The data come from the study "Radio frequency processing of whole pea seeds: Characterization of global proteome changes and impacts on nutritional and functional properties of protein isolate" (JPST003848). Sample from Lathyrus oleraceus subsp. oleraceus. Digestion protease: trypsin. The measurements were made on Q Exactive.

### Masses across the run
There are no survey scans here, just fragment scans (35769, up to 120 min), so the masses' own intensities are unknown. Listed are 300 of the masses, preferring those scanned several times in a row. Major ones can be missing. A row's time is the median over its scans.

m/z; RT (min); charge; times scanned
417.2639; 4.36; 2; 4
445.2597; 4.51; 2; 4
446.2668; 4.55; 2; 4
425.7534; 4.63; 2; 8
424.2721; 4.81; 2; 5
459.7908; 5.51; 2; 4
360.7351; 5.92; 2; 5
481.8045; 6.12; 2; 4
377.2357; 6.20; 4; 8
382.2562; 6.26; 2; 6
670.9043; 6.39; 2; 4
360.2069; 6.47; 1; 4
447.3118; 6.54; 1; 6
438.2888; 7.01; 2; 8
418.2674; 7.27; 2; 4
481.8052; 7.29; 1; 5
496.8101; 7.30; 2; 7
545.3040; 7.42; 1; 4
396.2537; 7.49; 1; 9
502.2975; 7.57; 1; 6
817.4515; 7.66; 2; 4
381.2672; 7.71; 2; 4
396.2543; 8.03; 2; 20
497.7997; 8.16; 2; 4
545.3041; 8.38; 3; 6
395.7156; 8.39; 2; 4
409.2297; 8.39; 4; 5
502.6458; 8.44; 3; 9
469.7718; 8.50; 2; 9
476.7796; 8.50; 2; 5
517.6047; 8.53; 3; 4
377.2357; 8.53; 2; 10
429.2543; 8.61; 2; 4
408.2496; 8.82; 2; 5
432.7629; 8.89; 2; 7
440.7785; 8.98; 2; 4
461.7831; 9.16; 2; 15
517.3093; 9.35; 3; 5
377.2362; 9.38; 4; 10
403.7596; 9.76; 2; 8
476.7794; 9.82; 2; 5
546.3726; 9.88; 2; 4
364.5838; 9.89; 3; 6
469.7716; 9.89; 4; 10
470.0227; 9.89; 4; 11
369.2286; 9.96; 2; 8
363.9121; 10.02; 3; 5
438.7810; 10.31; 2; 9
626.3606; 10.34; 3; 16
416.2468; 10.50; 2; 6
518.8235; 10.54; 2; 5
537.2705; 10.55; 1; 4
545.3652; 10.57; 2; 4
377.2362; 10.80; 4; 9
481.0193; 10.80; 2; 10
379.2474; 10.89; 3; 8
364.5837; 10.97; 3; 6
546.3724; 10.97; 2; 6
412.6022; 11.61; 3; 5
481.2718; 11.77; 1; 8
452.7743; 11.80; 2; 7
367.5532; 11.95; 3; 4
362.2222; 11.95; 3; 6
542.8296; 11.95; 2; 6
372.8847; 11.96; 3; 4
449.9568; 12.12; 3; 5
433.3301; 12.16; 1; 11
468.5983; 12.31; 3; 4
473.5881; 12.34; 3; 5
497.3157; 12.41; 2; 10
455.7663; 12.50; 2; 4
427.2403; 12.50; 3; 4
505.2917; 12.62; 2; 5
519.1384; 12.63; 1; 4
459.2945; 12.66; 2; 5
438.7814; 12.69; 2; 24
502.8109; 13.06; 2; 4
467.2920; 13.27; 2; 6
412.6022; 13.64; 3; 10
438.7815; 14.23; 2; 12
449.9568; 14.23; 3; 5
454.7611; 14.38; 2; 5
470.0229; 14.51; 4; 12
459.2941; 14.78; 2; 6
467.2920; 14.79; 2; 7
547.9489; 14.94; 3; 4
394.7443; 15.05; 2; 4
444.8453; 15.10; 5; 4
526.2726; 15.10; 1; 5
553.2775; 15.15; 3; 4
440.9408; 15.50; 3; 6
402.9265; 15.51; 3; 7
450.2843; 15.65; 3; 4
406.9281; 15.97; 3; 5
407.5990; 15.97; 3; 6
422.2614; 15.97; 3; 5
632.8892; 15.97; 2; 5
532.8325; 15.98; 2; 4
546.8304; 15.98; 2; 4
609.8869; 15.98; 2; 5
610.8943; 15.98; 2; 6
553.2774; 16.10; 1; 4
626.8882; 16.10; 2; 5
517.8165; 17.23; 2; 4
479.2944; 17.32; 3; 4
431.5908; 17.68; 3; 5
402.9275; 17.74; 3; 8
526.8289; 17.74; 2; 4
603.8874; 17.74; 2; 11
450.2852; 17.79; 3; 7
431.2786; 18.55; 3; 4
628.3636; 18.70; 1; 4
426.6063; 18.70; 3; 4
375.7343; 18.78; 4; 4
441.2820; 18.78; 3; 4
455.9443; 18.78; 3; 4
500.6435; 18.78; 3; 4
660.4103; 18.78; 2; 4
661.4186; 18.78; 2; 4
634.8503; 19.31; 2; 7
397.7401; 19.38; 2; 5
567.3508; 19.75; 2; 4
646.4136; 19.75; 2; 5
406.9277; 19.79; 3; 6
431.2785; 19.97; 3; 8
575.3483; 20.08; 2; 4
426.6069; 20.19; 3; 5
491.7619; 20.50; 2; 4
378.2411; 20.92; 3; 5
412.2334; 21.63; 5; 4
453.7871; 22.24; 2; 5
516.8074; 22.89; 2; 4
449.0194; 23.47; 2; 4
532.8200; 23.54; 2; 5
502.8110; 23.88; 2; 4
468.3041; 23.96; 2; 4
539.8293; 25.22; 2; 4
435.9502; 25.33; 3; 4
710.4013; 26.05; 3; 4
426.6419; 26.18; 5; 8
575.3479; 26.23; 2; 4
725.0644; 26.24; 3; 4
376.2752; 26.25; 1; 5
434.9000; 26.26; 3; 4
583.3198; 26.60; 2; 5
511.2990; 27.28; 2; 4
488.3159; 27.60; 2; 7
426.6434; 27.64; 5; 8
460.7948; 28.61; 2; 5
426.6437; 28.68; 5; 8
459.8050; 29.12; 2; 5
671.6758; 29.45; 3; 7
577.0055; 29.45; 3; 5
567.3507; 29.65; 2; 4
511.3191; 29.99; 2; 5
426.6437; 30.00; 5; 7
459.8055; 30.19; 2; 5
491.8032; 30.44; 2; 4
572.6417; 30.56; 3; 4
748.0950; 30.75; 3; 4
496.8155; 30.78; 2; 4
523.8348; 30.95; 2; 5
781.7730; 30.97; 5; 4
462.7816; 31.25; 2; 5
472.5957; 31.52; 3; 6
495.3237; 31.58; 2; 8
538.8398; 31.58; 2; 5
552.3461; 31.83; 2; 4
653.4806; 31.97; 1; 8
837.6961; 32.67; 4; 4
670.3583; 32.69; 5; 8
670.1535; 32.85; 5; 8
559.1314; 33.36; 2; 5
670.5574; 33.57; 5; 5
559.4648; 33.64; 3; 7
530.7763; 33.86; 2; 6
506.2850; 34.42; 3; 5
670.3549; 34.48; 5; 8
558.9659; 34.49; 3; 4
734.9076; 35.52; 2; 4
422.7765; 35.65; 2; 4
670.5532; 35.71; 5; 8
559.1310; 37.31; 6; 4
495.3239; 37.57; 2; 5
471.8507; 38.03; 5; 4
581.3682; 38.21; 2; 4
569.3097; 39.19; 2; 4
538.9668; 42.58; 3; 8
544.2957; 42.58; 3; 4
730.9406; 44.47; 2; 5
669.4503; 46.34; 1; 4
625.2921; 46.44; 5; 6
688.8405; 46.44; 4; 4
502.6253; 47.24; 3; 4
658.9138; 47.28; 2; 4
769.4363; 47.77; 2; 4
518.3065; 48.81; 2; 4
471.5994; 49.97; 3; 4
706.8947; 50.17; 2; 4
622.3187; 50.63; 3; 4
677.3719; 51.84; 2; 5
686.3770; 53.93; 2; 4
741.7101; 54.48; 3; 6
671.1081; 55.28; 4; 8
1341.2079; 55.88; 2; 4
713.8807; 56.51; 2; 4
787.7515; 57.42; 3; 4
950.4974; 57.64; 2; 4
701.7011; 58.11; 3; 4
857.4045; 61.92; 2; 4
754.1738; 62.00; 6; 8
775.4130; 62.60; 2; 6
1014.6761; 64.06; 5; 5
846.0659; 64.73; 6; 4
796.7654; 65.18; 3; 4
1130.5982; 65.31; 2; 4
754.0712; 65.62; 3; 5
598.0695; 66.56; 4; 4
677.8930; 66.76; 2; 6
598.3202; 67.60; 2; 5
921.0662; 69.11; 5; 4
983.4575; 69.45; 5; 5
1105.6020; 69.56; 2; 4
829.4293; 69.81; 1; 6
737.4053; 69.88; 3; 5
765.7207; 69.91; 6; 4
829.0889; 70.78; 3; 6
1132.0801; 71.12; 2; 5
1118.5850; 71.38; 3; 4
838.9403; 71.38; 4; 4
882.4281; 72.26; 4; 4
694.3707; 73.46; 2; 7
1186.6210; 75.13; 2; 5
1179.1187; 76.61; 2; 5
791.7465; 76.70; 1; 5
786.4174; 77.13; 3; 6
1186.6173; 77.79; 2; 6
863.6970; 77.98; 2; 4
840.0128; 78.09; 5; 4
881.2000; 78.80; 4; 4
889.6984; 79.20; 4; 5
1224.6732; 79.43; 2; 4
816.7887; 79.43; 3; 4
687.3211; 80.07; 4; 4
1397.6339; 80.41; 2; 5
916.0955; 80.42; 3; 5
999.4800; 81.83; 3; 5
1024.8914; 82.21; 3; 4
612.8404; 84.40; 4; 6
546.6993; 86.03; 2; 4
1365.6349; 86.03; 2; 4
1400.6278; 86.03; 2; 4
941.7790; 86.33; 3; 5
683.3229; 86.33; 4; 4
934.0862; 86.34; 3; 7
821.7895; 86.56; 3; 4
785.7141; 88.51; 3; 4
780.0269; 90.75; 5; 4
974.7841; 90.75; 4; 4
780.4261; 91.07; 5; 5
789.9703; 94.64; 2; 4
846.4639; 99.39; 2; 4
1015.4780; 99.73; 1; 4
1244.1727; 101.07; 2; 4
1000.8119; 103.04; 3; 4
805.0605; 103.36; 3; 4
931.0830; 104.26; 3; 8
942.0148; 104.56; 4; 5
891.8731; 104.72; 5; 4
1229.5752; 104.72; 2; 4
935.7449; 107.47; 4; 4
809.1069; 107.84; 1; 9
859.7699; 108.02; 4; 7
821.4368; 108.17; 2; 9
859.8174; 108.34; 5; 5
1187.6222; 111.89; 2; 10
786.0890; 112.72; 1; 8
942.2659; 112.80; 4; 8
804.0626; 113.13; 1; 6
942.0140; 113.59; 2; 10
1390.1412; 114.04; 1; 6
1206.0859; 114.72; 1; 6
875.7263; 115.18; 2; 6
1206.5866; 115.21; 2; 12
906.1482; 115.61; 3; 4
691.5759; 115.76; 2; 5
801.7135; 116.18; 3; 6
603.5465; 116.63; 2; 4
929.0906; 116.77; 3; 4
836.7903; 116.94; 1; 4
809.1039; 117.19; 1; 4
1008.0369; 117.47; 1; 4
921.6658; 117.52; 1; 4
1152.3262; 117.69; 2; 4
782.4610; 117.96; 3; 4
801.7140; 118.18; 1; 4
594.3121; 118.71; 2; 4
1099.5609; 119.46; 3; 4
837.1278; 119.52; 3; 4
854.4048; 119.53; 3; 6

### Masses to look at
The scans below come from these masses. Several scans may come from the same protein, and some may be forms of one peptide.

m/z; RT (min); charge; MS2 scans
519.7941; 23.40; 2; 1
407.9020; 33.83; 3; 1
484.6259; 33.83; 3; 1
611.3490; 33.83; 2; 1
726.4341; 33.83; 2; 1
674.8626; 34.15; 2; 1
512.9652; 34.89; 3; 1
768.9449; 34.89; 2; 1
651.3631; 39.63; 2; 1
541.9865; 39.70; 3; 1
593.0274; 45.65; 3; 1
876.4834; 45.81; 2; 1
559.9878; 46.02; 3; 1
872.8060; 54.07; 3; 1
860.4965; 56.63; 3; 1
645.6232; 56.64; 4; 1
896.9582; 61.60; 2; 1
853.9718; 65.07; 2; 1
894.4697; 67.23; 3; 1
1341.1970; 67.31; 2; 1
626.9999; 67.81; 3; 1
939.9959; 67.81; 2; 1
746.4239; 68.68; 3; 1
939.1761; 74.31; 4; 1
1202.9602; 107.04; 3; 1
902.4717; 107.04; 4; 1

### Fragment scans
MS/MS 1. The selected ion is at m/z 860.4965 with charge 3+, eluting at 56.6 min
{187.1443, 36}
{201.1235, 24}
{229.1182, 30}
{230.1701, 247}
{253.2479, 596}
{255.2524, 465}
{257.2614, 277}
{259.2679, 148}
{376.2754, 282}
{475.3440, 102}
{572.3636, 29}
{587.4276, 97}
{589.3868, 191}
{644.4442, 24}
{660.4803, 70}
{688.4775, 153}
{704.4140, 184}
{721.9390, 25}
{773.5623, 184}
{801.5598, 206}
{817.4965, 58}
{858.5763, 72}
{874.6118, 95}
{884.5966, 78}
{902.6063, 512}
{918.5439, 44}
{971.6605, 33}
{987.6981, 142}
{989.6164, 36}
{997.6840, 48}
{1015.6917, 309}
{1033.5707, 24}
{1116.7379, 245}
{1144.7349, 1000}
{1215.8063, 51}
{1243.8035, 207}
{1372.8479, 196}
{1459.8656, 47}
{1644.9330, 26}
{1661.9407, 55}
Proposed sequence: (+229.16)-K(+229.16)TITLEVESSDTIDNVK(+229.16)
ID confidence: high, 99%
Also possible: -
Interpreted peaks:
| m/z | ion |
|---|---|
| 376.28 | y1 +K(+229.16) |
| 475.34 | y2 +V |
| 589.39 | y3 +N |
| 704.41 | y4 +D |
| 817.50 | y5 +I |
| 918.54 | y6 +T |
| 1033.57 | y7 +D |
| 587.43 | b1 +(+229.16)-K(+229.16) |
| 688.48 | b2 +T |
| 801.56 | b3 +I |
| 902.61 | b4 +T |
| 1015.69 | b5 +L |
| 1144.73 | b6 +E |
| 1243.80 | b7 +V |
| 1372.85 | b8 +E |
| 1459.87 | b9 +S |
| 1661.94 | b11 +SD |
| 572.36 | y3-NH3 |
| 884.60 | b4-H2O |
| 997.68 | b5-H2O |
| 660.48 | a2 |
| 773.56 | a3 |
| 874.61 | a4 |
| 987.70 | a5 |
| 1116.74 | a6 |
| 1215.81 | a7 |
| 201.12 | int(EV-CO) |
| 229.12 | int(EV) |
| 230.17 | whole tag |

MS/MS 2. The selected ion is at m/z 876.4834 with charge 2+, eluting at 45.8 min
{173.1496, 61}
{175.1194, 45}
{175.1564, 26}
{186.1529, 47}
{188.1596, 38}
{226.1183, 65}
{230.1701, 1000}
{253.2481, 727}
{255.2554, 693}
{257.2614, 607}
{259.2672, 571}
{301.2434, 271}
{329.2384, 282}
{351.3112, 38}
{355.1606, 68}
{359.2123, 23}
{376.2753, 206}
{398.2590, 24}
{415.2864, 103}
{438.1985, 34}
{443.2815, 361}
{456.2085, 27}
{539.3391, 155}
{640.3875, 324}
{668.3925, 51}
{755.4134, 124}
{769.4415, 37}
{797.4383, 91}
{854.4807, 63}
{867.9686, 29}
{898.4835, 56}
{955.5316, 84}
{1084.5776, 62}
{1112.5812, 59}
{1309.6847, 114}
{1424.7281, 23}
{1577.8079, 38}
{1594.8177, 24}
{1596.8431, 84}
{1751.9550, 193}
Proposed sequence: (+229.16)-VNPQETVDTYK(+229.16)
ID confidence: high, 99%
Also possible: -
Interpreted peaks:
| m/z | ion |
|---|---|
| 376.28 | y1 +K(+229.16) |
| 539.34 | y2 +Y |
| 640.39 | y3 +T |
| 755.41 | y4 +D |
| 854.48 | y5 +V |
| 955.53 | y6 +T |
| 1084.58 | y7 +E |
| 1309.68 | y9 +PQ |
| 329.24 | b1 +(+229.16)-V |
| 443.28 | b2 +N |
| 668.39 | b4 +PQ |
| 797.44 | b5 +E |
| 898.48 | b6 +T |
| 1112.58 | b8 +VD |
| 301.24 | a1 |
| 415.29 | a2 |
| 769.44 | a5 |
| 867.97 | precursor-NH3(2+) |
| 1751.96 | precursor |
| 355.16 | int(PQE) |
| 456.21 | int(PQET) |
| 230.17 | whole tag |

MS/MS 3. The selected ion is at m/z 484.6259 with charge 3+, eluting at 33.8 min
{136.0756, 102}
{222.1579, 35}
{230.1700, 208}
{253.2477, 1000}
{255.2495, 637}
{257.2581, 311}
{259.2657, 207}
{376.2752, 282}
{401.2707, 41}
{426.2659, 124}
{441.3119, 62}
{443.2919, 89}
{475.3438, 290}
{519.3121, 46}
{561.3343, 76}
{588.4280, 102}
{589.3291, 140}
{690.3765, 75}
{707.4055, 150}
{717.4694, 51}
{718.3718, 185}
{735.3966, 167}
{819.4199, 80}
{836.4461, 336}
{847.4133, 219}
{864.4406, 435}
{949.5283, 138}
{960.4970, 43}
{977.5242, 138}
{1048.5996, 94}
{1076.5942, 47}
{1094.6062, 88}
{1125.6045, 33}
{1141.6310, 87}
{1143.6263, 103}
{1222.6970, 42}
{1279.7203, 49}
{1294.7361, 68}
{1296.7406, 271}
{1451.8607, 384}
Proposed sequence: (+229.16)-GRYEEIVK(+229.16)
ID confidence: high, 99%
Also possible: -
Interpreted peaks:
| m/z | ion |
|---|---|
| 376.28 | y1 +K(+229.16) |
| 475.34 | y2 +V |
| 588.43 | y3 +I |
| 717.47 | y4 +E |
| 443.29 | b2 +(+229.16)-GR |
| 735.40 | b4 +YE |
| 864.44 | b5 +E |
| 977.52 | b6 +I |
| 1076.59 | b7 +V |
| 426.27 | b2-NH3 |
| 589.33 | b3-NH3 |
| 718.37 | b4-NH3 |
| 847.41 | b5-NH3 |
| 960.50 | b6-NH3 |
| 707.41 | a4 |
| 836.45 | a5 |
| 949.53 | a6 |
| 1048.60 | a7 |
| 1451.86 | precursor |
| 136.08 | immonium Y |
| 230.17 | whole tag |

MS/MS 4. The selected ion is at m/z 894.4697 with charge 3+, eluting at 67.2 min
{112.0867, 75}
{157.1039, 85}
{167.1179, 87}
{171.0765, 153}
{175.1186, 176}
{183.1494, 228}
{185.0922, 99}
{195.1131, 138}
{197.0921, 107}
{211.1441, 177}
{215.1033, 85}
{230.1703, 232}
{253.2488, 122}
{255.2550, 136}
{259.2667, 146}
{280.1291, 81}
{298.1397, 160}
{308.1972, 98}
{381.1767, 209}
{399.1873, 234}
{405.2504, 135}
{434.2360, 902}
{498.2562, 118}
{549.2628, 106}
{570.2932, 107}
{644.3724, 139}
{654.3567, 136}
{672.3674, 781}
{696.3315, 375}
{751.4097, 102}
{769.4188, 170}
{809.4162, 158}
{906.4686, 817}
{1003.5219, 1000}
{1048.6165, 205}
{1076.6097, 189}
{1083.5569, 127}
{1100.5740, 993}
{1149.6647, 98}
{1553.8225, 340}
Proposed sequence: (+42.01)-ATTTVRPPPLTSTSEPPPLFDGTTR
ID confidence: high, 99%
Also possible: -
Interpreted peaks:
| m/z | ion |
|---|---|
| 175.12 | y1 +R |
| 434.24 | y4 +GTT |
| 549.26 | y5 +D |
| 696.33 | y6 +F |
| 809.42 | y7 +L |
| 906.47 | y8 +P |
| 1003.52 | y9 +P |
| 1100.57 | y10 +P |
| 1083.56 | y20(2+) |
| 215.10 | b2 +(+42.01)-AT |
| 672.37 | b6 |
| 769.42 | b7 +P |
| 1076.61 | b10 +PPL |
| 197.09 | b2-H2O |
| 298.14 | b3-H2O |
| 399.19 | b4-H2O |
| 498.26 | b5-H2O |
| 654.36 | b6-H2O |
| 751.41 | b7-H2O |
| 644.37 | a6 |
| 1048.62 | a10 |
| 167.12 | int(PP-CO) |
| 183.15 | int(PL-CO) |
| 195.11 | int(PP) |
| 211.14 | int(PL) |
| 308.20 | int(PPL) |
| 405.25 | int(PPPL) |
| 570.29 | int(PPLFD) |
| 112.09 | immonium R-NH3 |

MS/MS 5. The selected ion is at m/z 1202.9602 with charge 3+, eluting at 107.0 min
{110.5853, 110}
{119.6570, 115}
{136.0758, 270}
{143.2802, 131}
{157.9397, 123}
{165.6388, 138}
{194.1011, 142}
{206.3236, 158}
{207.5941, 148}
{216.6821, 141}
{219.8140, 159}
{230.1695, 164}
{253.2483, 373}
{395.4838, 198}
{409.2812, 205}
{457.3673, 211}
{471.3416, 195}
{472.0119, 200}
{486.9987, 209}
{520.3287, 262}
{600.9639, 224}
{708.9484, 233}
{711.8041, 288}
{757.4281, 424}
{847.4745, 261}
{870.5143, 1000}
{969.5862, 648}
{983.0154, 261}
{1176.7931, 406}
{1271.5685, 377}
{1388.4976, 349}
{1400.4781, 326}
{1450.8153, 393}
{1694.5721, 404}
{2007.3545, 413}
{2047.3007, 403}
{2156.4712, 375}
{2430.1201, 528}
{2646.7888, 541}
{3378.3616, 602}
Proposed sequence: (+229.16)-ALIDDLVYAILPTDDELDEVSQDSNLGSK(+229.16)
ID confidence: low, 60%
Also possible: -
Interpreted peaks:
| m/z | ion |
|---|---|
| 520.33 | y3 +GSK(+229.16) |
| 757.43 | b5 |
| 870.51 | b6 +L |
| 969.59 | b7 +V |
| 136.08 | immonium Y |
| 230.17 | whole tag |

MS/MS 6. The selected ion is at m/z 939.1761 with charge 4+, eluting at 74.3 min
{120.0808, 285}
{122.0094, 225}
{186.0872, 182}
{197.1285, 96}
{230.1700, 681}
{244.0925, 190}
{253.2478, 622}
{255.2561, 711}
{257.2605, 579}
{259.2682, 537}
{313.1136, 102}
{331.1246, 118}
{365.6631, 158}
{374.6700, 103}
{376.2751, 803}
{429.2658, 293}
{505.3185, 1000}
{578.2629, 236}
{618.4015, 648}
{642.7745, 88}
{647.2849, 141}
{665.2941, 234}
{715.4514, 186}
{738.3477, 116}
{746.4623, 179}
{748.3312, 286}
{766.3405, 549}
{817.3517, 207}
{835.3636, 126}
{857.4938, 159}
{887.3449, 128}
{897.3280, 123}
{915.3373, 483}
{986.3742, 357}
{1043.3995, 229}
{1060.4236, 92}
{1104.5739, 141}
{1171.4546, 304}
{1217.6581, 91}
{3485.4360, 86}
Proposed sequence: [+229.1629]-AGAC[+45.9877]STC[+45.9877]AGQLDSGSVDQSDQSFLDDQQIEK[+229.1629]
ID confidence: fairly high, 90%
Also possible: -
Interpreted peaks:
| m/z | ion |
|---|---|
| 376.28 | y1 +K[+229.1629] |
| 505.32 | y2 +E |
| 618.40 | y3 +I |
| 746.46 | y4 +Q |
| 1104.57 | y7 +DDQ |
| 1217.66 | y8 +L |
| 429.27 | b3 +[+229.1629]-AGA |
| 578.26 | b4 +C[+45.9877] |
| 665.29 | b5 +S |
| 766.34 | b6 +T |
| 915.34 | b7 +C[+45.9877] |
| 986.37 | b8 +A |
| 1043.40 | b9 +G |
| 1171.45 | b10 +Q |
| 857.49 | y5-NH3 |
| 647.28 | b5-H2O |
| 748.33 | b6-H2O |
| 897.33 | b7-H2O |
| 738.35 | a6 |
| 887.34 | a7 |
| 186.09 | int(GQ) |
| 244.09 | int(DQ) |
| 313.11 | int(DQS-H2O) |
| 331.12 | int(DQS) |
| 120.08 | immonium F |
| 230.17 | whole tag |

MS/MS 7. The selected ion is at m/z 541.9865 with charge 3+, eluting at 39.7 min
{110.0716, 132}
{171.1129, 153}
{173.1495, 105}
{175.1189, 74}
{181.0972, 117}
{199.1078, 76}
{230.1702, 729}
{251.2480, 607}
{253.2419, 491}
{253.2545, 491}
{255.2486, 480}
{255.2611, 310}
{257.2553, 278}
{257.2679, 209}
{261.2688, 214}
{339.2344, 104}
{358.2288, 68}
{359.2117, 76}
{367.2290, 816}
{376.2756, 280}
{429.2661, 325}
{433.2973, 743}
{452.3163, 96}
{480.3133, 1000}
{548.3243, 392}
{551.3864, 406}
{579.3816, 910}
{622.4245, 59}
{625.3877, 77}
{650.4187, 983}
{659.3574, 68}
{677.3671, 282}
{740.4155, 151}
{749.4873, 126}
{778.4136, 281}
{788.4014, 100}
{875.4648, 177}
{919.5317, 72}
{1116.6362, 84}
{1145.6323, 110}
Proposed sequence: (+229.16)-HLVAVPTEDGK(+229.16)
ID confidence: high, 99%
Also possible: -
Interpreted peaks:
| m/z | ion |
|---|---|
| 376.28 | y1 +K(+229.16) |
| 433.30 | y2 +G |
| 548.32 | y3 +D |
| 677.37 | y4 +E |
| 778.41 | y5 +T |
| 875.46 | y6 +P |
| 367.23 | b1 +(+229.16)-H |
| 480.31 | b2 +L |
| 579.38 | b3 +V |
| 650.42 | b4 +A |
| 749.49 | b5 +V |
| 659.36 | y4-H2O |
| 339.23 | a1 |
| 452.32 | a2 |
| 551.39 | a3 |
| 622.42 | a4 |
| 171.11 | int(VA) |
| 181.10 | int(PT-H2O) |
| 199.11 | int(PT) |
| 110.07 | immonium H |
| 230.17 | whole tag |

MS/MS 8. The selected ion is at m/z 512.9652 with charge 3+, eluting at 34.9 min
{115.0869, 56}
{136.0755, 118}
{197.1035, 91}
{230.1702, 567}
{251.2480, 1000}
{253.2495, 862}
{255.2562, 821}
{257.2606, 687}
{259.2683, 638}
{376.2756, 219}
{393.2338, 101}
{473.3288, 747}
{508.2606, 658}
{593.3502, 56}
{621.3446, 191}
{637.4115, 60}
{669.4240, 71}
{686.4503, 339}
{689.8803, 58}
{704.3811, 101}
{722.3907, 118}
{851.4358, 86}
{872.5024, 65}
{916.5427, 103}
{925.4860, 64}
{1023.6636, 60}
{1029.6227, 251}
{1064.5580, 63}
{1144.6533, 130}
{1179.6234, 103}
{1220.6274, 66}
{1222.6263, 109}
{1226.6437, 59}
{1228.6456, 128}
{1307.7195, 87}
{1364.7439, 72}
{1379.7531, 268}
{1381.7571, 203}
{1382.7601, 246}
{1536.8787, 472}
Proposed sequence: (+229.16)-YDITEGRPK(+229.16)
ID confidence: high, 99%
Also possible: -
Interpreted peaks:
| m/z | ion |
|---|---|
| 376.28 | y1 +K(+229.16) |
| 473.33 | y2 +P |
| 686.45 | y4 +GR |
| 916.54 | y6 +TE |
| 1029.62 | y7 +I |
| 1144.65 | y8 +D |
| 393.23 | b1 +(+229.16)-Y |
| 508.26 | b2 +D |
| 621.34 | b3 +I |
| 722.39 | b4 +T |
| 851.44 | b5 +E |
| 1064.56 | b7 +GR |
| 669.42 | y4-NH3 |
| 704.38 | b4-H2O |
| 593.35 | a3 |
| 1536.88 | precursor |
| 136.08 | immonium Y |
| 230.17 | whole tag |

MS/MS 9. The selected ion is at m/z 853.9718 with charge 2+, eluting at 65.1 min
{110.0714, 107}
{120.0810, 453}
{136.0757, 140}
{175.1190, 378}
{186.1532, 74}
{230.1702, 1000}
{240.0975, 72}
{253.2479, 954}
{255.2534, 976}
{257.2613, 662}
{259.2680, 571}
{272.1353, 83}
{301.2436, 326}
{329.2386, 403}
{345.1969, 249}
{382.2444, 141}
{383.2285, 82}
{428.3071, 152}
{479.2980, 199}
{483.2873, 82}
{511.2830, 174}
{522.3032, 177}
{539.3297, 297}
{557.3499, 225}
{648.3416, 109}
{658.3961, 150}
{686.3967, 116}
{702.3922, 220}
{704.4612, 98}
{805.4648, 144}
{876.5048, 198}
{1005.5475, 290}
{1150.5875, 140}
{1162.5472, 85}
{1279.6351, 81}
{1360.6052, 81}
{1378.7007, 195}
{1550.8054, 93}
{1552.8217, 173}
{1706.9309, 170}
Proposed sequence: (+229.16)-VVETFAEYPPLGR
ID confidence: high, 99%
Also possible: -
Interpreted peaks:
| m/z | ion |
|---|---|
| 175.12 | y1 +R |
| 539.33 | y5 |
| 702.39 | y6 +Y |
| 1150.59 | y10 |
| 1279.64 | y11 +E |
| 1378.70 | y12 +V |
| 329.24 | b1 +(+229.16)-V |
| 428.31 | b2 +V |
| 557.35 | b3 +E |
| 658.40 | b4 +T |
| 805.46 | b5 +F |
| 876.50 | b6 +A |
| 1005.55 | b7 +E |
| 522.30 | y5-NH3 |
| 301.24 | a1 |
| 1706.93 | precursor |
| 120.08 | immonium F |
| 136.08 | immonium Y |
| 230.17 | whole tag |

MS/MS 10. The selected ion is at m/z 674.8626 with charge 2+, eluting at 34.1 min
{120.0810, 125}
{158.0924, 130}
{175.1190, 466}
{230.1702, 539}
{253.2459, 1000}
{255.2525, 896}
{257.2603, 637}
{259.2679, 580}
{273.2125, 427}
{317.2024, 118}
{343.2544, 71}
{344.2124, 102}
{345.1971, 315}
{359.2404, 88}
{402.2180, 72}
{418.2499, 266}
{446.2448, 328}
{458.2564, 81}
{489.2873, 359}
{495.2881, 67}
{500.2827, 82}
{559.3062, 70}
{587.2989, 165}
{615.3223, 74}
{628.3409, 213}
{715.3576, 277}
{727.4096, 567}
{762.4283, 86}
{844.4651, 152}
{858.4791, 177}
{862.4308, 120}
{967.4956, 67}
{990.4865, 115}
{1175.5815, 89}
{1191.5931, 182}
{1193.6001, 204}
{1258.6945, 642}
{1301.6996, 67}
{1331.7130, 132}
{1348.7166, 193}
Proposed sequence: (+229.16)-NNEQFQALR
ID confidence: high, 99%
Also possible: -
Interpreted peaks:
| m/z | ion |
|---|---|
| 175.12 | y1 +R |
| 359.24 | y3 +AL |
| 762.43 | y6 +QFQ |
| 344.21 | b1 +(+229.16)-N |
| 458.26 | b2 +N |
| 587.30 | b3 +E |
| 715.36 | b4 +Q |
| 862.43 | b5 +F |
| 990.49 | b6 +Q |
| 158.09 | y1-NH3 |
| 559.31 | a3 |
| 1348.72 | precursor |
| 120.08 | immonium F |
| 230.17 | whole tag |

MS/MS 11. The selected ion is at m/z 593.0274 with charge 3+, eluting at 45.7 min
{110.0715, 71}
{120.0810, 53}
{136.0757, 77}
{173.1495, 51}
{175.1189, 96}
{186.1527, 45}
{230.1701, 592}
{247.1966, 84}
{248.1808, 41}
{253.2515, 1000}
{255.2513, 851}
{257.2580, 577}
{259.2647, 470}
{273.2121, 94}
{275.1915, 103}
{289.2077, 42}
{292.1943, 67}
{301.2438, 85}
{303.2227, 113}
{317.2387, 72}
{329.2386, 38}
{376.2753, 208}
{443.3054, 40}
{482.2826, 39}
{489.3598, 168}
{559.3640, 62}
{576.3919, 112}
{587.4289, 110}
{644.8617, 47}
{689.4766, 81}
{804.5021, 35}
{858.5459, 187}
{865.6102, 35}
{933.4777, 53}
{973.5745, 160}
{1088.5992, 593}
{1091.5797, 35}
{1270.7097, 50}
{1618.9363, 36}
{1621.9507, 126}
Proposed sequence: (+229.16)-K(+229.16)VGDDDLSLK(+229.16)
ID confidence: high, 99%
Also possible: -
Interpreted peaks:
| m/z | ion |
|---|---|
| 376.28 | y1 +K(+229.16) |
| 489.36 | y2 +L |
| 576.39 | y3 +S |
| 689.48 | y4 +L |
| 804.50 | y5 +D |
| 1091.58 | y8 +GDD |
| 587.43 | b1 +(+229.16)-K(+229.16) |
| 858.55 | b4 +VGD |
| 973.57 | b5 +D |
| 1088.60 | b6 +D |
| 644.86 | b8(2+) +LS |
| 559.36 | y3-NH3 |
| 1270.71 | b8-H2O |
| 230.17 | whole tag |

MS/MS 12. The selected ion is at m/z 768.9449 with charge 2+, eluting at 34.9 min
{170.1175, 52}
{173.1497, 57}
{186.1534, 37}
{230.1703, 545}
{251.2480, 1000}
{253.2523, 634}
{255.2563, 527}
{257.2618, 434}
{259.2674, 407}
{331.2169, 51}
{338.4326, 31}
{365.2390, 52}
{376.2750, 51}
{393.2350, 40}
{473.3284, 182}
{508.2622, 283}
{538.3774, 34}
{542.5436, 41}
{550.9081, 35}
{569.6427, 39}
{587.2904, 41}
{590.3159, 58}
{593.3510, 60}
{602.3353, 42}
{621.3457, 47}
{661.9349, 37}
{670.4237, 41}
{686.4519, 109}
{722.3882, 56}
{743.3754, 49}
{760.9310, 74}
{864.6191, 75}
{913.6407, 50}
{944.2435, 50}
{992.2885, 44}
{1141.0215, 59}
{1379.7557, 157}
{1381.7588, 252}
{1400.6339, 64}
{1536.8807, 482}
Same neutral mass as scan 8, at another charge and at about the same time. Recurring here: that scan's b1, b2, b3, b4, y1, y2 and y4.
Proposed sequence: (+229.16)-YDITEGRPK(+229.16)
ID confidence: fairly high, 90%
Also possible: -
Interpreted peaks:
| m/z | ion |
|---|---|
| 376.28 | y1 +K(+229.16) |
| 473.33 | y2 +P |
| 686.45 | y4 +GR |
| 393.24 | b1 +(+229.16)-Y |
| 508.26 | b2 +D |
| 621.35 | b3 +I |
| 722.39 | b4 +T |
| 365.24 | a1 |
| 593.35 | a3 |
| 1536.88 | precursor |
| 230.17 | whole tag |

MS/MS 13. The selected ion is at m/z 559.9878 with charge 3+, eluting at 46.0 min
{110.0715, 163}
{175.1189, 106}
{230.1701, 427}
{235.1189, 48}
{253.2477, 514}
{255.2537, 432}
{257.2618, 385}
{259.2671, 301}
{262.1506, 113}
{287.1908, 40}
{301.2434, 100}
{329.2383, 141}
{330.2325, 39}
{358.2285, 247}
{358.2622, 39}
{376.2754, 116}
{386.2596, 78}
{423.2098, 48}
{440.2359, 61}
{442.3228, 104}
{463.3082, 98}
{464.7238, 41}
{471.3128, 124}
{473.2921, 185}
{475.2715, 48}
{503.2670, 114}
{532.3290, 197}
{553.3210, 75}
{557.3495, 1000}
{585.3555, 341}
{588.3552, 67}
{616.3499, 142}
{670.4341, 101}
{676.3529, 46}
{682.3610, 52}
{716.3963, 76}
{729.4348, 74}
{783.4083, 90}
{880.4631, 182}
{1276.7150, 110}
Proposed sequence: (+229.16)-VLDIQPTEIHQR
ID confidence: high, 99%
Also possible: -
Interpreted peaks:
| m/z | ion |
|---|---|
| 175.12 | y1 +R |
| 440.24 | y3 +HQ |
| 553.32 | y4 +I |
| 682.36 | y5 +E |
| 783.41 | y6 +T |
| 880.46 | y7 +P |
| 329.24 | b1 +(+229.16)-V |
| 442.32 | b2 +L |
| 557.35 | b3 +D |
| 670.43 | b4 +I |
| 423.21 | y3-NH3 |
| 301.24 | a1 |
| 110.07 | immonium H |
| 230.17 | whole tag |

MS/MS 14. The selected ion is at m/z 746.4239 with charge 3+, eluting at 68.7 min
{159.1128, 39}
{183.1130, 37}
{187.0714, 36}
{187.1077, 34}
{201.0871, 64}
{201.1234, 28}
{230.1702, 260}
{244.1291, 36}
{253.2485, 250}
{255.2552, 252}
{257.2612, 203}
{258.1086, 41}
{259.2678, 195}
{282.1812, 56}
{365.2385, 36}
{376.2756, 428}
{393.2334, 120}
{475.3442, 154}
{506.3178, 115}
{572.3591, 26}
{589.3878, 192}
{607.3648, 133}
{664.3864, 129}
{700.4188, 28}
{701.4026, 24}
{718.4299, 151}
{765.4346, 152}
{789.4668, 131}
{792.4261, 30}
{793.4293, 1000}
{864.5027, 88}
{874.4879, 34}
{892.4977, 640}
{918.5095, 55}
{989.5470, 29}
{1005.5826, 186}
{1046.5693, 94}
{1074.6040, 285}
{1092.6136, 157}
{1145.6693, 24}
Proposed sequence: (+229.16)-YLTGEVLSVGAEAENVK(+229.16)
ID confidence: fairly high, 90%
Also possible: -
Interpreted peaks:
| m/z | ion |
|---|---|
| 376.28 | y1 +K(+229.16) |
| 475.34 | y2 +V |
| 589.39 | y3 +N |
| 718.43 | y4 +E |
| 789.47 | y5 +A |
| 918.51 | y6 +E |
| 989.55 | y7 +A |
| 1046.57 | y8 +G |
| 393.23 | b1 +(+229.16)-Y |
| 506.32 | b2 +L |
| 607.36 | b3 +T |
| 664.39 | b4 +G |
| 793.43 | b5 +E |
| 892.50 | b6 +V |
| 1005.58 | b7 +L |
| 1092.61 | b8 +S |
| 572.36 | y3-NH3 |
| 700.42 | y4-H2O |
| 701.40 | y4-NH3 |
| 874.49 | b6-H2O |
| 1074.60 | b8-H2O |
| 365.24 | a1 |
| 765.43 | a5 |
| 864.50 | a6 |
| 159.11 | int(SV-CO) |
| 183.11 | int(LS-H2O) |
| 187.07 | int(GE) |
| 187.11 | int(SV) |
| 201.09 | int(AE) |
| 201.12 | int(LS) |
| 244.13 | int(SVG) |
| 258.11 | int(GAE) |
| 230.17 | whole tag |

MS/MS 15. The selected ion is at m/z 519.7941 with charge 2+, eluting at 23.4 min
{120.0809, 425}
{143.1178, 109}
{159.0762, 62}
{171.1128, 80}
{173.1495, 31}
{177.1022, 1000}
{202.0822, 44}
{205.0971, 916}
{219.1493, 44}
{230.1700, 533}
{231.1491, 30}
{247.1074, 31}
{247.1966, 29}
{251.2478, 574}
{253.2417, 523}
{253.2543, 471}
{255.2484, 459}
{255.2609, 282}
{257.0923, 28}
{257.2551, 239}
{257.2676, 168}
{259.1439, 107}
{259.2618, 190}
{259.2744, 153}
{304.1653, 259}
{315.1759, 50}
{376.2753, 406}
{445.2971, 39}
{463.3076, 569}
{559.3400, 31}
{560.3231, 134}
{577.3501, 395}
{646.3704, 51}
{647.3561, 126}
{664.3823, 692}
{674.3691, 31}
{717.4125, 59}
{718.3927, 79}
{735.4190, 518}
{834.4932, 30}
Proposed sequence: GFVASNSK(+229.16)
ID confidence: high, 99%
Also possible: -
Interpreted peaks:
| m/z | ion |
|---|---|
| 376.28 | y1 +K(+229.16) |
| 463.31 | y2 +S |
| 577.35 | y3 +N |
| 664.38 | y4 +S |
| 735.42 | y5 +A |
| 834.49 | y6 +V |
| 205.10 | b2 +GF |
| 304.17 | b3 +V |
| 445.30 | y2-H2O |
| 559.34 | y3-H2O |
| 560.32 | y3-NH3 |
| 646.37 | y4-H2O |
| 647.36 | y4-NH3 |
| 717.41 | y5-H2O |
| 718.39 | y5-NH3 |
| 177.10 | a2 |
| 143.12 | int(VA-CO) |
| 159.08 | int(AS) |
| 171.11 | int(VA) |
| 202.08 | int(SN) |
| 120.08 | immonium F |
| 230.17 | whole tag |

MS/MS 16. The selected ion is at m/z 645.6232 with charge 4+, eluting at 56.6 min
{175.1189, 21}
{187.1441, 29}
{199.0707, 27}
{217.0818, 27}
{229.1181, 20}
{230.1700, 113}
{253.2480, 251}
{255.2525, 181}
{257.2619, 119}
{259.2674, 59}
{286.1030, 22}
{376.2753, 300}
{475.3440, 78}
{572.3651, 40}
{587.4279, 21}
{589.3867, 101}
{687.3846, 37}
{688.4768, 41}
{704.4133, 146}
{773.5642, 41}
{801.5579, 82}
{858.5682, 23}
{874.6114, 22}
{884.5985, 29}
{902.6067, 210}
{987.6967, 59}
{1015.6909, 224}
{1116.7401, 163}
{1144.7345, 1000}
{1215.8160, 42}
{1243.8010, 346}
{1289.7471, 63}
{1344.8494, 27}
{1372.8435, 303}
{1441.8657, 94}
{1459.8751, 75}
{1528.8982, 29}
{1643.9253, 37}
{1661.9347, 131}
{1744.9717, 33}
The same neutral mass as scan 1, at another charge and at about the same time. Shared peaks include that scan's b7, b8, b9, b11, y1, y2, y3 and y4.
Proposed sequence: (+229.16)-K(+229.16)TITLEVESSDTIDNVK(+229.16)
ID confidence: high, 99%
Also possible: -
Interpreted peaks:
| m/z | ion |
|---|---|
| 376.28 | y1 +K(+229.16) |
| 475.34 | y2 +V |
| 589.39 | y3 +N |
| 704.41 | y4 +D |
| 587.43 | b1 +(+229.16)-K(+229.16) |
| 688.48 | b2 +T |
| 801.56 | b3 +I |
| 902.61 | b4 +T |
| 1015.69 | b5 +L |
| 1144.73 | b6 +E |
| 1243.80 | b7 +V |
| 1372.84 | b8 +E |
| 1459.88 | b9 +S |
| 1661.93 | b11 +SD |
| 572.37 | y3-NH3 |
| 687.38 | y4-NH3 |
| 884.60 | b4-H2O |
| 1441.87 | b9-H2O |
| 1528.90 | b10-H2O |
| 1643.93 | b11-H2O |
| 1744.97 | b12-H2O |
| 773.56 | a3 |
| 874.61 | a4 |
| 987.70 | a5 |
| 1116.74 | a6 |
| 1344.85 | a8 |
| 199.07 | int(ES-H2O) |
| 217.08 | int(ES) |
| 229.12 | int(EV) |
| 230.17 | whole tag |

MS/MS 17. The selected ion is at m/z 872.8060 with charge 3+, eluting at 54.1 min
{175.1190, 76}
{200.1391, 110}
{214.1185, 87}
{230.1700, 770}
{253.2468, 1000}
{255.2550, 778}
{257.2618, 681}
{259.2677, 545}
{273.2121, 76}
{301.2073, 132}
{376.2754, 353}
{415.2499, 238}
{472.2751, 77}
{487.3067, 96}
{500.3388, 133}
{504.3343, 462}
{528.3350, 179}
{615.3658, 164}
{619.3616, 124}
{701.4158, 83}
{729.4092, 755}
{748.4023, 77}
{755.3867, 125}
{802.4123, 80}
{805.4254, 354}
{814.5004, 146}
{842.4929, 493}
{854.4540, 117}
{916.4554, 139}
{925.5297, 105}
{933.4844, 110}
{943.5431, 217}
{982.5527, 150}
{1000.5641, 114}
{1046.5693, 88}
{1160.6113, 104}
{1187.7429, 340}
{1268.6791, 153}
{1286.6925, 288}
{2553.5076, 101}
Proposed sequence: (+229.16)-ANISNLTGTQGAVNIQGEDQK(+229.16)
ID confidence: high, 99%
Also possible: -
Interpreted peaks:
| m/z | ion |
|---|---|
| 376.28 | y1 +K(+229.16) |
| 504.33 | y2 +Q |
| 619.36 | y3 +D |
| 748.40 | y4 +E |
| 805.43 | y5 +G |
| 933.48 | y6 +Q |
| 1046.57 | y7 +I |
| 1160.61 | y8 +N |
| 301.21 | b1 +(+229.16)-A |
| 415.25 | b2 +N |
| 528.34 | b3 +I |
| 615.37 | b4 +S |
| 729.41 | b5 +N |
| 842.49 | b6 +L |
| 943.54 | b7 +T |
| 1000.56 | b8 +G |
| 1286.69 | b11 +TQG |
| 487.31 | y2-NH3 |
| 916.46 | y6-NH3 |
| 925.53 | b7-H2O |
| 982.55 | b8-H2O |
| 1268.68 | b11-H2O |
| 273.21 | a1 |
| 500.34 | a3 |
| 701.42 | a5 |
| 814.50 | a6 |
| 214.12 | int(VN) |
| 230.17 | whole tag |

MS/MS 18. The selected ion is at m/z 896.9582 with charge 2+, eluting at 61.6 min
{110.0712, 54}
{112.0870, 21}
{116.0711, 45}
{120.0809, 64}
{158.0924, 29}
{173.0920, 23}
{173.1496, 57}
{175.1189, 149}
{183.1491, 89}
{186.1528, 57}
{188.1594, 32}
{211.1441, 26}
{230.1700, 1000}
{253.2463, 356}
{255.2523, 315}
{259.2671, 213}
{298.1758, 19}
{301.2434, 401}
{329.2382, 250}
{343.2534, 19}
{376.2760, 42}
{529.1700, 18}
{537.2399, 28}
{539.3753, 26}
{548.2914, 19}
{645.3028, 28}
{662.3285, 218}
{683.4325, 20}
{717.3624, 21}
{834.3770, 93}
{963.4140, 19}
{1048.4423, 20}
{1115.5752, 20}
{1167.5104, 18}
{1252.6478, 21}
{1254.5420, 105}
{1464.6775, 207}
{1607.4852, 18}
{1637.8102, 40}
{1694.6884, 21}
Proposed sequence: (+229.16)-VPISGFEGDNMIER
ID confidence: high, 99%
Also possible: -
Interpreted peaks:
| m/z | ion |
|---|---|
| 175.12 | y1 +R |
| 548.29 | y4 +MIE |
| 662.33 | y5 +N |
| 834.38 | y7 +GD |
| 963.41 | y8 +E |
| 1167.51 | y10 +GF |
| 1254.54 | y11 +S |
| 1464.68 | y13 +PI |
| 329.24 | b1 +(+229.16)-V |
| 539.38 | b3 +PI |
| 683.43 | b5 +SG |
| 158.09 | y1-NH3 |
| 645.30 | y5-NH3 |
| 301.24 | a1 |
| 298.18 | int(PIS) |
| 112.09 | immonium R-NH3 |
| 120.08 | immonium F |
| 230.17 | whole tag |

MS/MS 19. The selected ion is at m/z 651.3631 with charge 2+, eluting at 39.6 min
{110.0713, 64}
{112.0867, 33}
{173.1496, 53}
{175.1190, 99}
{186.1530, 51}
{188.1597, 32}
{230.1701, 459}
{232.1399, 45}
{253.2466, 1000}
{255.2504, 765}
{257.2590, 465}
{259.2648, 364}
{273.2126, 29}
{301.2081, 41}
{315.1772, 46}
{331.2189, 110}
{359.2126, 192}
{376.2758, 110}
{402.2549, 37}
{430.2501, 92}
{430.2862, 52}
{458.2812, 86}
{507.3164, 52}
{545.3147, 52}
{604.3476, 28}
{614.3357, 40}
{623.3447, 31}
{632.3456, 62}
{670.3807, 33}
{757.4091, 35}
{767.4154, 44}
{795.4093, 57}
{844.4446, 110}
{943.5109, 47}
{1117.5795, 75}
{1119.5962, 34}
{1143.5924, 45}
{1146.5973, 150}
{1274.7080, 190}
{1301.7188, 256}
Proposed sequence: (+229.16)-EVSSYMK(+229.16)
ID confidence: high, 99%
Also possible: -
Interpreted peaks:
| m/z | ion |
|---|---|
| 376.28 | y1 +K(+229.16) |
| 507.32 | y2 +M |
| 670.38 | y3 +Y |
| 757.41 | y4 +S |
| 844.44 | y5 +S |
| 943.51 | y6 +V |
| 359.21 | b1 +(+229.16)-E |
| 458.28 | b2 +V |
| 545.31 | b3 +S |
| 632.35 | b4 +S |
| 795.41 | b5 +Y |
| 614.34 | b4-H2O |
| 331.22 | a1 |
| 430.29 | a2 |
| 604.35 | a4 |
| 767.42 | a5 |
| 1301.72 | precursor |
| 230.17 | whole tag |

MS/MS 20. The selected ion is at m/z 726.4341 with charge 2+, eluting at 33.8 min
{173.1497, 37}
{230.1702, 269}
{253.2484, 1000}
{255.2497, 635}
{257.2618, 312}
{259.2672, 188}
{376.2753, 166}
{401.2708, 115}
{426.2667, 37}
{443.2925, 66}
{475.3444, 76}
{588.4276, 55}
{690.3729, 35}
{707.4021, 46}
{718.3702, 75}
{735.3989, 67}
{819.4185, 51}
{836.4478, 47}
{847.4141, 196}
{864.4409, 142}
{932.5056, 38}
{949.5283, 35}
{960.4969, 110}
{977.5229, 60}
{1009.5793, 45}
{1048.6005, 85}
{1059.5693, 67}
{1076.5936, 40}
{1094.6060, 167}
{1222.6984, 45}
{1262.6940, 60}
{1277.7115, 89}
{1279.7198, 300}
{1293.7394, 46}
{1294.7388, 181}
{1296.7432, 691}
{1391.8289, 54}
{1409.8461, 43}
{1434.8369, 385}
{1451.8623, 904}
Same neutral mass as scan 3, at another charge and at about the same time. The peaks in common include that scan's b2, b4, b5, b6, b7, y1, y2 and y3.
Proposed sequence: (+229.16)-GRYEEIVK(+229.16)
ID confidence: high, 99%
Also possible: -
Interpreted peaks:
| m/z | ion |
|---|---|
| 376.28 | y1 +K(+229.16) |
| 475.34 | y2 +V |
| 588.43 | y3 +I |
| 1009.58 | y6 +YEE |
| 443.29 | b2 +(+229.16)-GR |
| 735.40 | b4 +YE |
| 864.44 | b5 +E |
| 977.52 | b6 +I |
| 1076.59 | b7 +V |
| 426.27 | b2-NH3 |
| 718.37 | b4-NH3 |
| 847.41 | b5-NH3 |
| 960.50 | b6-NH3 |
| 1059.57 | b7-NH3 |
| 707.40 | a4 |
| 836.45 | a5 |
| 949.53 | a6 |
| 1048.60 | a7 |
| 1451.86 | precursor |
| 230.17 | whole tag |

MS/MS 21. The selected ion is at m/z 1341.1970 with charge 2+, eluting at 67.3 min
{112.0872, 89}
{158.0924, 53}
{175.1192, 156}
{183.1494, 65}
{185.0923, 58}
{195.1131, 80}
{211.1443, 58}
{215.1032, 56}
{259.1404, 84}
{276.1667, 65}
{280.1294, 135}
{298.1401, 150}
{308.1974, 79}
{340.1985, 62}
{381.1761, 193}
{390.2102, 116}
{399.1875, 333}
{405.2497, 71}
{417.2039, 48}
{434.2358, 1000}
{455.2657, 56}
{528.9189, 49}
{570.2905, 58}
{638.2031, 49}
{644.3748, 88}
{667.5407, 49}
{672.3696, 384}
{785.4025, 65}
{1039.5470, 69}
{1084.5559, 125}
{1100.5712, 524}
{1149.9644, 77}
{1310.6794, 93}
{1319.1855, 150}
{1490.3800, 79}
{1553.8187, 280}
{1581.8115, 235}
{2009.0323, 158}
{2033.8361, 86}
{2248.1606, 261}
The same neutral mass as scan 4, at another charge and at about the same time. Shared peaks include scan 4's b2, b6, y1, y4 and y10.
Proposed sequence: (+42.01)-ATTTVRPPPLTSTSEPPPLFDGTTR
ID confidence: fairly high, 90%
Also possible: -
Interpreted peaks:
| m/z | ion |
|---|---|
| 175.12 | y1 +R |
| 276.17 | y2 +T |
| 434.24 | y4 +GT |
| 1100.57 | y10 |
| 215.10 | b2 +(+42.01)-AT |
| 417.20 | b4 +TT |
| 672.37 | b6 +VR |
| 1581.81 | b15 |
| 2248.16 | b21 |
| 158.09 | y1-NH3 |
| 259.14 | y2-NH3 |
| 298.14 | b3-H2O |
| 399.19 | b4-H2O |
| 644.37 | a6 |
| 1553.82 | a15 |
| 183.15 | int(PL-CO) |
| 195.11 | int(PP) |
| 211.14 | int(PL) |
| 308.20 | int(PPL) |
| 405.25 | int(PPPL) |
| 455.27 | int(PPLF) |
| 570.29 | int(PPLFD) |
| 112.09 | immonium R-NH3 |

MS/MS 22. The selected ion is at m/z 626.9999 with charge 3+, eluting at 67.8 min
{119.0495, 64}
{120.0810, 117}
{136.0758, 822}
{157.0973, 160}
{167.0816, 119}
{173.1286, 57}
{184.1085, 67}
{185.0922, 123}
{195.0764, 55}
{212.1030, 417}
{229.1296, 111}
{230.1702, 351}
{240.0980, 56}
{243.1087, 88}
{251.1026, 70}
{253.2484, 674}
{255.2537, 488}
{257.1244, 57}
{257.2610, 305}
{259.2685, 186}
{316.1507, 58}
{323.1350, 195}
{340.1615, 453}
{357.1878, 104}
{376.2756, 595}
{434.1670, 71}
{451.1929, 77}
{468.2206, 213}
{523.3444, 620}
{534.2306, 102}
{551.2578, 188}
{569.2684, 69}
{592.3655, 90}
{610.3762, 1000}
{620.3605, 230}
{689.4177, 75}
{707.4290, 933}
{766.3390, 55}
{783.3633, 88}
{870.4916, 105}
Proposed sequence: (+42.01)-ALPNQQTVDYPSFK(+229.16)
ID confidence: fairly high, 90%
Also possible: -
Interpreted peaks:
| m/z | ion |
|---|---|
| 376.28 | y1 +K(+229.16) |
| 523.34 | y2 +F |
| 610.38 | y3 +S |
| 707.43 | y4 +P |
| 870.49 | y5 +Y |
| 592.37 | y3-H2O |
| 689.42 | y4-H2O |
| 157.10 | int(PS-CO) |
| 167.08 | int(PS-H2O) |
| 184.11 | int(PN-CO) |
| 185.09 | int(PS) |
| 212.10 | int(PN) |
| 229.13 | int(QQ-CO) |
| 243.11 | int(NQ) |
| 257.12 | int(QQ) |
| 316.15 | int(TVD) |
| 340.16 | int(PNQ) |
| 468.22 | int(PNQQ) |
| 569.27 | int(PNQQT) |
| 120.08 | immonium F |
| 136.08 | immonium Y |
| 230.17 | whole tag |

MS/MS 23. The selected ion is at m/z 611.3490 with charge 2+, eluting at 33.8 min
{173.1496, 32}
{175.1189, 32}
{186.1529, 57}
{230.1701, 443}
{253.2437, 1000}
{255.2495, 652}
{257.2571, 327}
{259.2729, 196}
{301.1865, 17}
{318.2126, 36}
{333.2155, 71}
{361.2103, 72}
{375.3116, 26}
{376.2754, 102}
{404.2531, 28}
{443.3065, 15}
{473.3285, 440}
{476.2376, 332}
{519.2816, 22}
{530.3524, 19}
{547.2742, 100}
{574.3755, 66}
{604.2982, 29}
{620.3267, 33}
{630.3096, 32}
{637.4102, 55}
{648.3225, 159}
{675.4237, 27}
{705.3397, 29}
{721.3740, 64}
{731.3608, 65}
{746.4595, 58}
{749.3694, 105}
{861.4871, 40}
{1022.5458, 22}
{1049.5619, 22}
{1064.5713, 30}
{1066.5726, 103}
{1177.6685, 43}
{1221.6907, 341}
Proposed sequence: (+229.16)-MDATTPK(+229.16)
ID confidence: high, 99%
Also possible: -
Interpreted peaks:
| m/z | ion |
|---|---|
| 376.28 | y1 +K(+229.16) |
| 473.33 | y2 +P |
| 574.38 | y3 +T |
| 675.42 | y4 +T |
| 746.46 | y5 +A |
| 861.49 | y6 +D |
| 361.21 | b1 +(+229.16)-M |
| 476.24 | b2 +D |
| 547.27 | b3 +A |
| 648.32 | b4 +T |
| 749.37 | b5 +T |
| 630.31 | b4-H2O |
| 731.36 | b5-H2O |
| 333.22 | a1 |
| 519.28 | a3 |
| 620.33 | a4 |
| 721.37 | a5 |
| 1221.69 | precursor |
| 230.17 | whole tag |

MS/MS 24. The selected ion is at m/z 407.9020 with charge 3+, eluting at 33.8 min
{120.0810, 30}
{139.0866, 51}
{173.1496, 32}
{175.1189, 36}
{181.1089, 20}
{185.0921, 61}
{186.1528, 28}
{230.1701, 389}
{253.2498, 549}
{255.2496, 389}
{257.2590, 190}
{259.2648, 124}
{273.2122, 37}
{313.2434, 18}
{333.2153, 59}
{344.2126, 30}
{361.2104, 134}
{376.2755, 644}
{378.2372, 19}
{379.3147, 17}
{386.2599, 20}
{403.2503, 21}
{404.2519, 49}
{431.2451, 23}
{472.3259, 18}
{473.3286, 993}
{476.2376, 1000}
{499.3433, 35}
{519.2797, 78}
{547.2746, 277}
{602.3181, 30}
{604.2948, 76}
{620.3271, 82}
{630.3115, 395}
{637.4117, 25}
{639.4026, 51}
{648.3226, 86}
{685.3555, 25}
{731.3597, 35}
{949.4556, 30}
Same neutral mass as scan 23, in a different charge state and at about the same time. Recurring here: scan 23's b1, b2, b3, b4, y1 and y2.
Proposed sequence: (+229.16)-MDATTPK(+229.16)
ID confidence: high, 99%
Also possible: -
Interpreted peaks:
| m/z | ion |
|---|---|
| 376.28 | y1 +K(+229.16) |
| 473.33 | y2 +P |
| 431.25 | y6(2+) |
| 361.21 | b1 +(+229.16)-M |
| 476.24 | b2 +D |
| 547.27 | b3 +A |
| 648.32 | b4 +T |
| 630.31 | b4-H2O |
| 731.36 | b5-H2O |
| 333.22 | a1 |
| 519.28 | a3 |
| 620.33 | a4 |
| 230.17 | whole tag |

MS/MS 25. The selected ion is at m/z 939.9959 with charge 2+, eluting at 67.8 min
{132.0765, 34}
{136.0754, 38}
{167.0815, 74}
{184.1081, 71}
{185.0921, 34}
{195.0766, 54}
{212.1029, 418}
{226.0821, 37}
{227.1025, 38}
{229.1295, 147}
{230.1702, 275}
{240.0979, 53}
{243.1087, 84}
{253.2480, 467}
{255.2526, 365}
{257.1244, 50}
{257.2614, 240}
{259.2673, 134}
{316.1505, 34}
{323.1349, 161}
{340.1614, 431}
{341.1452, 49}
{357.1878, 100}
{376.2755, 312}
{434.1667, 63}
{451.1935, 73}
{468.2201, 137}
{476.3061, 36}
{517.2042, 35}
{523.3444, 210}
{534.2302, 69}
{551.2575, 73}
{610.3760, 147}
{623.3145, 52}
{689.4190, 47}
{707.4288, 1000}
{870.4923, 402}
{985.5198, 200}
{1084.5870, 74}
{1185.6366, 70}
Same neutral mass as scan 22, at another charge and at about the same time. Shared peaks include that scan's y1, y2, y3, y4 and y5.
Proposed sequence: (+42.01)-ALPNQQTVDYPSFK(+229.16)
ID confidence: high, 99%
Also possible: -
Interpreted peaks:
| m/z | ion |
|---|---|
| 376.28 | y1 +K(+229.16) |
| 523.34 | y2 +F |
| 610.38 | y3 +S |
| 707.43 | y4 +P |
| 870.49 | y5 +Y |
| 985.52 | y6 +D |
| 1084.59 | y7 +V |
| 1185.64 | y8 +T |
| 689.42 | y4-H2O |
| 316.15 | int(TVD) |
| 340.16 | int(PNQ) |
| 468.22 | int(PNQQ) |
| 136.08 | immonium Y |
| 230.17 | whole tag |

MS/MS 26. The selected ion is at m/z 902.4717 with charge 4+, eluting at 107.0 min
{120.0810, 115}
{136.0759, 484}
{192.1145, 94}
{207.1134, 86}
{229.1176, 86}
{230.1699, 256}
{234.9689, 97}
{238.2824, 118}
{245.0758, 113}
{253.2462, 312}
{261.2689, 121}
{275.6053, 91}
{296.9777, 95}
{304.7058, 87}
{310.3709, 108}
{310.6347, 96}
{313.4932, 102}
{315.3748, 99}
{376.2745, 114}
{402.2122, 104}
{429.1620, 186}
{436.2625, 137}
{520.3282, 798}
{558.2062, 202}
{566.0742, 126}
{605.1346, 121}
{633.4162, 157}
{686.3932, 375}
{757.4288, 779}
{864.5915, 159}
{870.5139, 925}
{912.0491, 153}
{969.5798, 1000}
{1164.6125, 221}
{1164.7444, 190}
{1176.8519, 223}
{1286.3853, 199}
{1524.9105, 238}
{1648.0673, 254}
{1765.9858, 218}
Proposed sequence: (+229.16)-ALIDDLVYAILPTDDELDEVSQDSNLGSK(+229.16)
ID confidence: fairly high, 90%
Also possible: -
Interpreted peaks:
| m/z | ion |
|---|---|
| 376.27 | y1 +K(+229.16) |
| 520.33 | y3 +GS |
| 633.42 | y4 +L |
| 1164.61 | y9 |
| 757.43 | b5 |
| 870.51 | b6 +L |
| 969.58 | b7 +V |
| 229.12 | int(ID) |
| 245.08 | int(DE) |
| 429.16 | int(PTDD) |
| 558.21 | int(PTDDE) |
| 136.08 | immonium Y |
| 230.17 | whole tag |

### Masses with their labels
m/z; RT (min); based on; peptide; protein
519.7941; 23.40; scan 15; GFVASNSK(+229.16); a variant or close relative of Elongation factor 1-alpha (Q41011)
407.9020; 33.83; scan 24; (+229.16)-MDATTPK(+229.16); Elongation factor 1-alpha (Q41011)
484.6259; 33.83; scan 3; (+229.16)-GRYEEIVK(+229.16); Elongation factor 1-alpha (Q41011)
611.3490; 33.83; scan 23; (+229.16)-MDATTPK(+229.16); Elongation factor 1-alpha (Q41011)
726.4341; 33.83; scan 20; (+229.16)-GRYEEIVK(+229.16); Elongation factor 1-alpha (Q41011)
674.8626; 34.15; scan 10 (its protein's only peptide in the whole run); (+229.16)-NNEQFQALR; Ubiquitin receptor RAD23 (A0A9D5B6S2) (rests on one peptide)
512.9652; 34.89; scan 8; (+229.16)-YDITEGRPK(+229.16); GST
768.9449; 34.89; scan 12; (+229.16)-YDITEGRPK(+229.16); GST
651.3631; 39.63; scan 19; (+229.16)-EVSSYMK(+229.16); a variant or close relative of Elongation factor 1-alpha (Q41011)
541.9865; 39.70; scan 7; (+229.16)-HLVAVPTEDGK(+229.16); GTP-binding protein (Q08151)
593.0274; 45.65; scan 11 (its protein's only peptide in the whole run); (+229.16)-K(+229.16)VGDDDLSLK(+229.16); NAD(P)-binding domain-containing protein (A0A9D4X7J3) (rests on one peptide)
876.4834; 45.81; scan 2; (+229.16)-VNPQETVDTYK(+229.16); GST
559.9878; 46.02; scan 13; (+229.16)-VLDIQPTEIHQR; FBP
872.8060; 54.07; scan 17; (+229.16)-ANISNLTGTQGAVNIQGEDQK(+229.16); FBP
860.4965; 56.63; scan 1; (+229.16)-K(+229.16)TITLEVESSDTIDNVK(+229.16); Ubiquitin-40S ribosomal protein S27a (A0A9D4VK46)
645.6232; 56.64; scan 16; (+229.16)-K(+229.16)TITLEVESSDTIDNVK(+229.16); Ubiquitin-40S ribosomal protein S27a (A0A9D4VK46)
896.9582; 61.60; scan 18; (+229.16)-VPISGFEGDNMIER; Elongation factor 1-alpha (Q41011)
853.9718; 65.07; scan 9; (+229.16)-VVETFAEYPPLGR; Elongation factor 1-alpha (Q41011)
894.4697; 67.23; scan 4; (+42.01)-ATTTVRPPPLTSTSEPPPLFDGTTR; GST
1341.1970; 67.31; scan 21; (+42.01)-ATTTVRPPPLTSTSEPPPLFDGTTR; GST
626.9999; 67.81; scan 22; (+42.01)-ALPNQQTVDYPSFK(+229.16); GTP-binding nuclear protein (A0A9D4WLG9)
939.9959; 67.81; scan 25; (+42.01)-ALPNQQTVDYPSFK(+229.16); GTP-binding nuclear protein (A0A9D4WLG9)
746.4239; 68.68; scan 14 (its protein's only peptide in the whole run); (+229.16)-YLTGEVLSVGAEAENVK(+229.16); Uncharacterized protein (A0A9D4XQH6) (rests on one peptide)
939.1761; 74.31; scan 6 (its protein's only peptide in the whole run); [+229.1629]-AGAC[+45.9877]STC[+45.9877]AGQLDSGSVDQSDQSFLDDQQIEK[+229.1629]; Ferredoxin (A0A9D5A8B9) (rests on one peptide)
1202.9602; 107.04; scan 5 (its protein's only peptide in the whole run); (+229.16)-ALIDDLVYAILPTDDELDEVSQDSNLGSK(+229.16) (uncertain); E3 ubiquitin-protein ligase (A0A9D4Y105), if the peptide is right (rests on one peptide)
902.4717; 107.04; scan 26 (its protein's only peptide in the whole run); (+229.16)-ALIDDLVYAILPTDDELDEVSQDSNLGSK(+229.16); E3 ubiquitin-protein ligase (A0A9D4Y105) (rests on one peptide)

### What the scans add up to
- Scans 2, 4, 8, 12 and 21: 3 peptides of glutathione transferase (GST, Q76KW1). These scans cover residues 2-26, 190-198 and 217-227 of its 234 residues.
- Scans 3, 9, 15, 18, 19, 20, 23 and 24: 6 peptides of Elongation factor 1-alpha (Q41011) or of its close relatives.
- Scans 13 and 17: 2 peptides of Fructose-1,6-bisphosphatase, chloroplastic (FBP, P46275). These scans cover residues 109-129 and 377-388 of its 407 residues.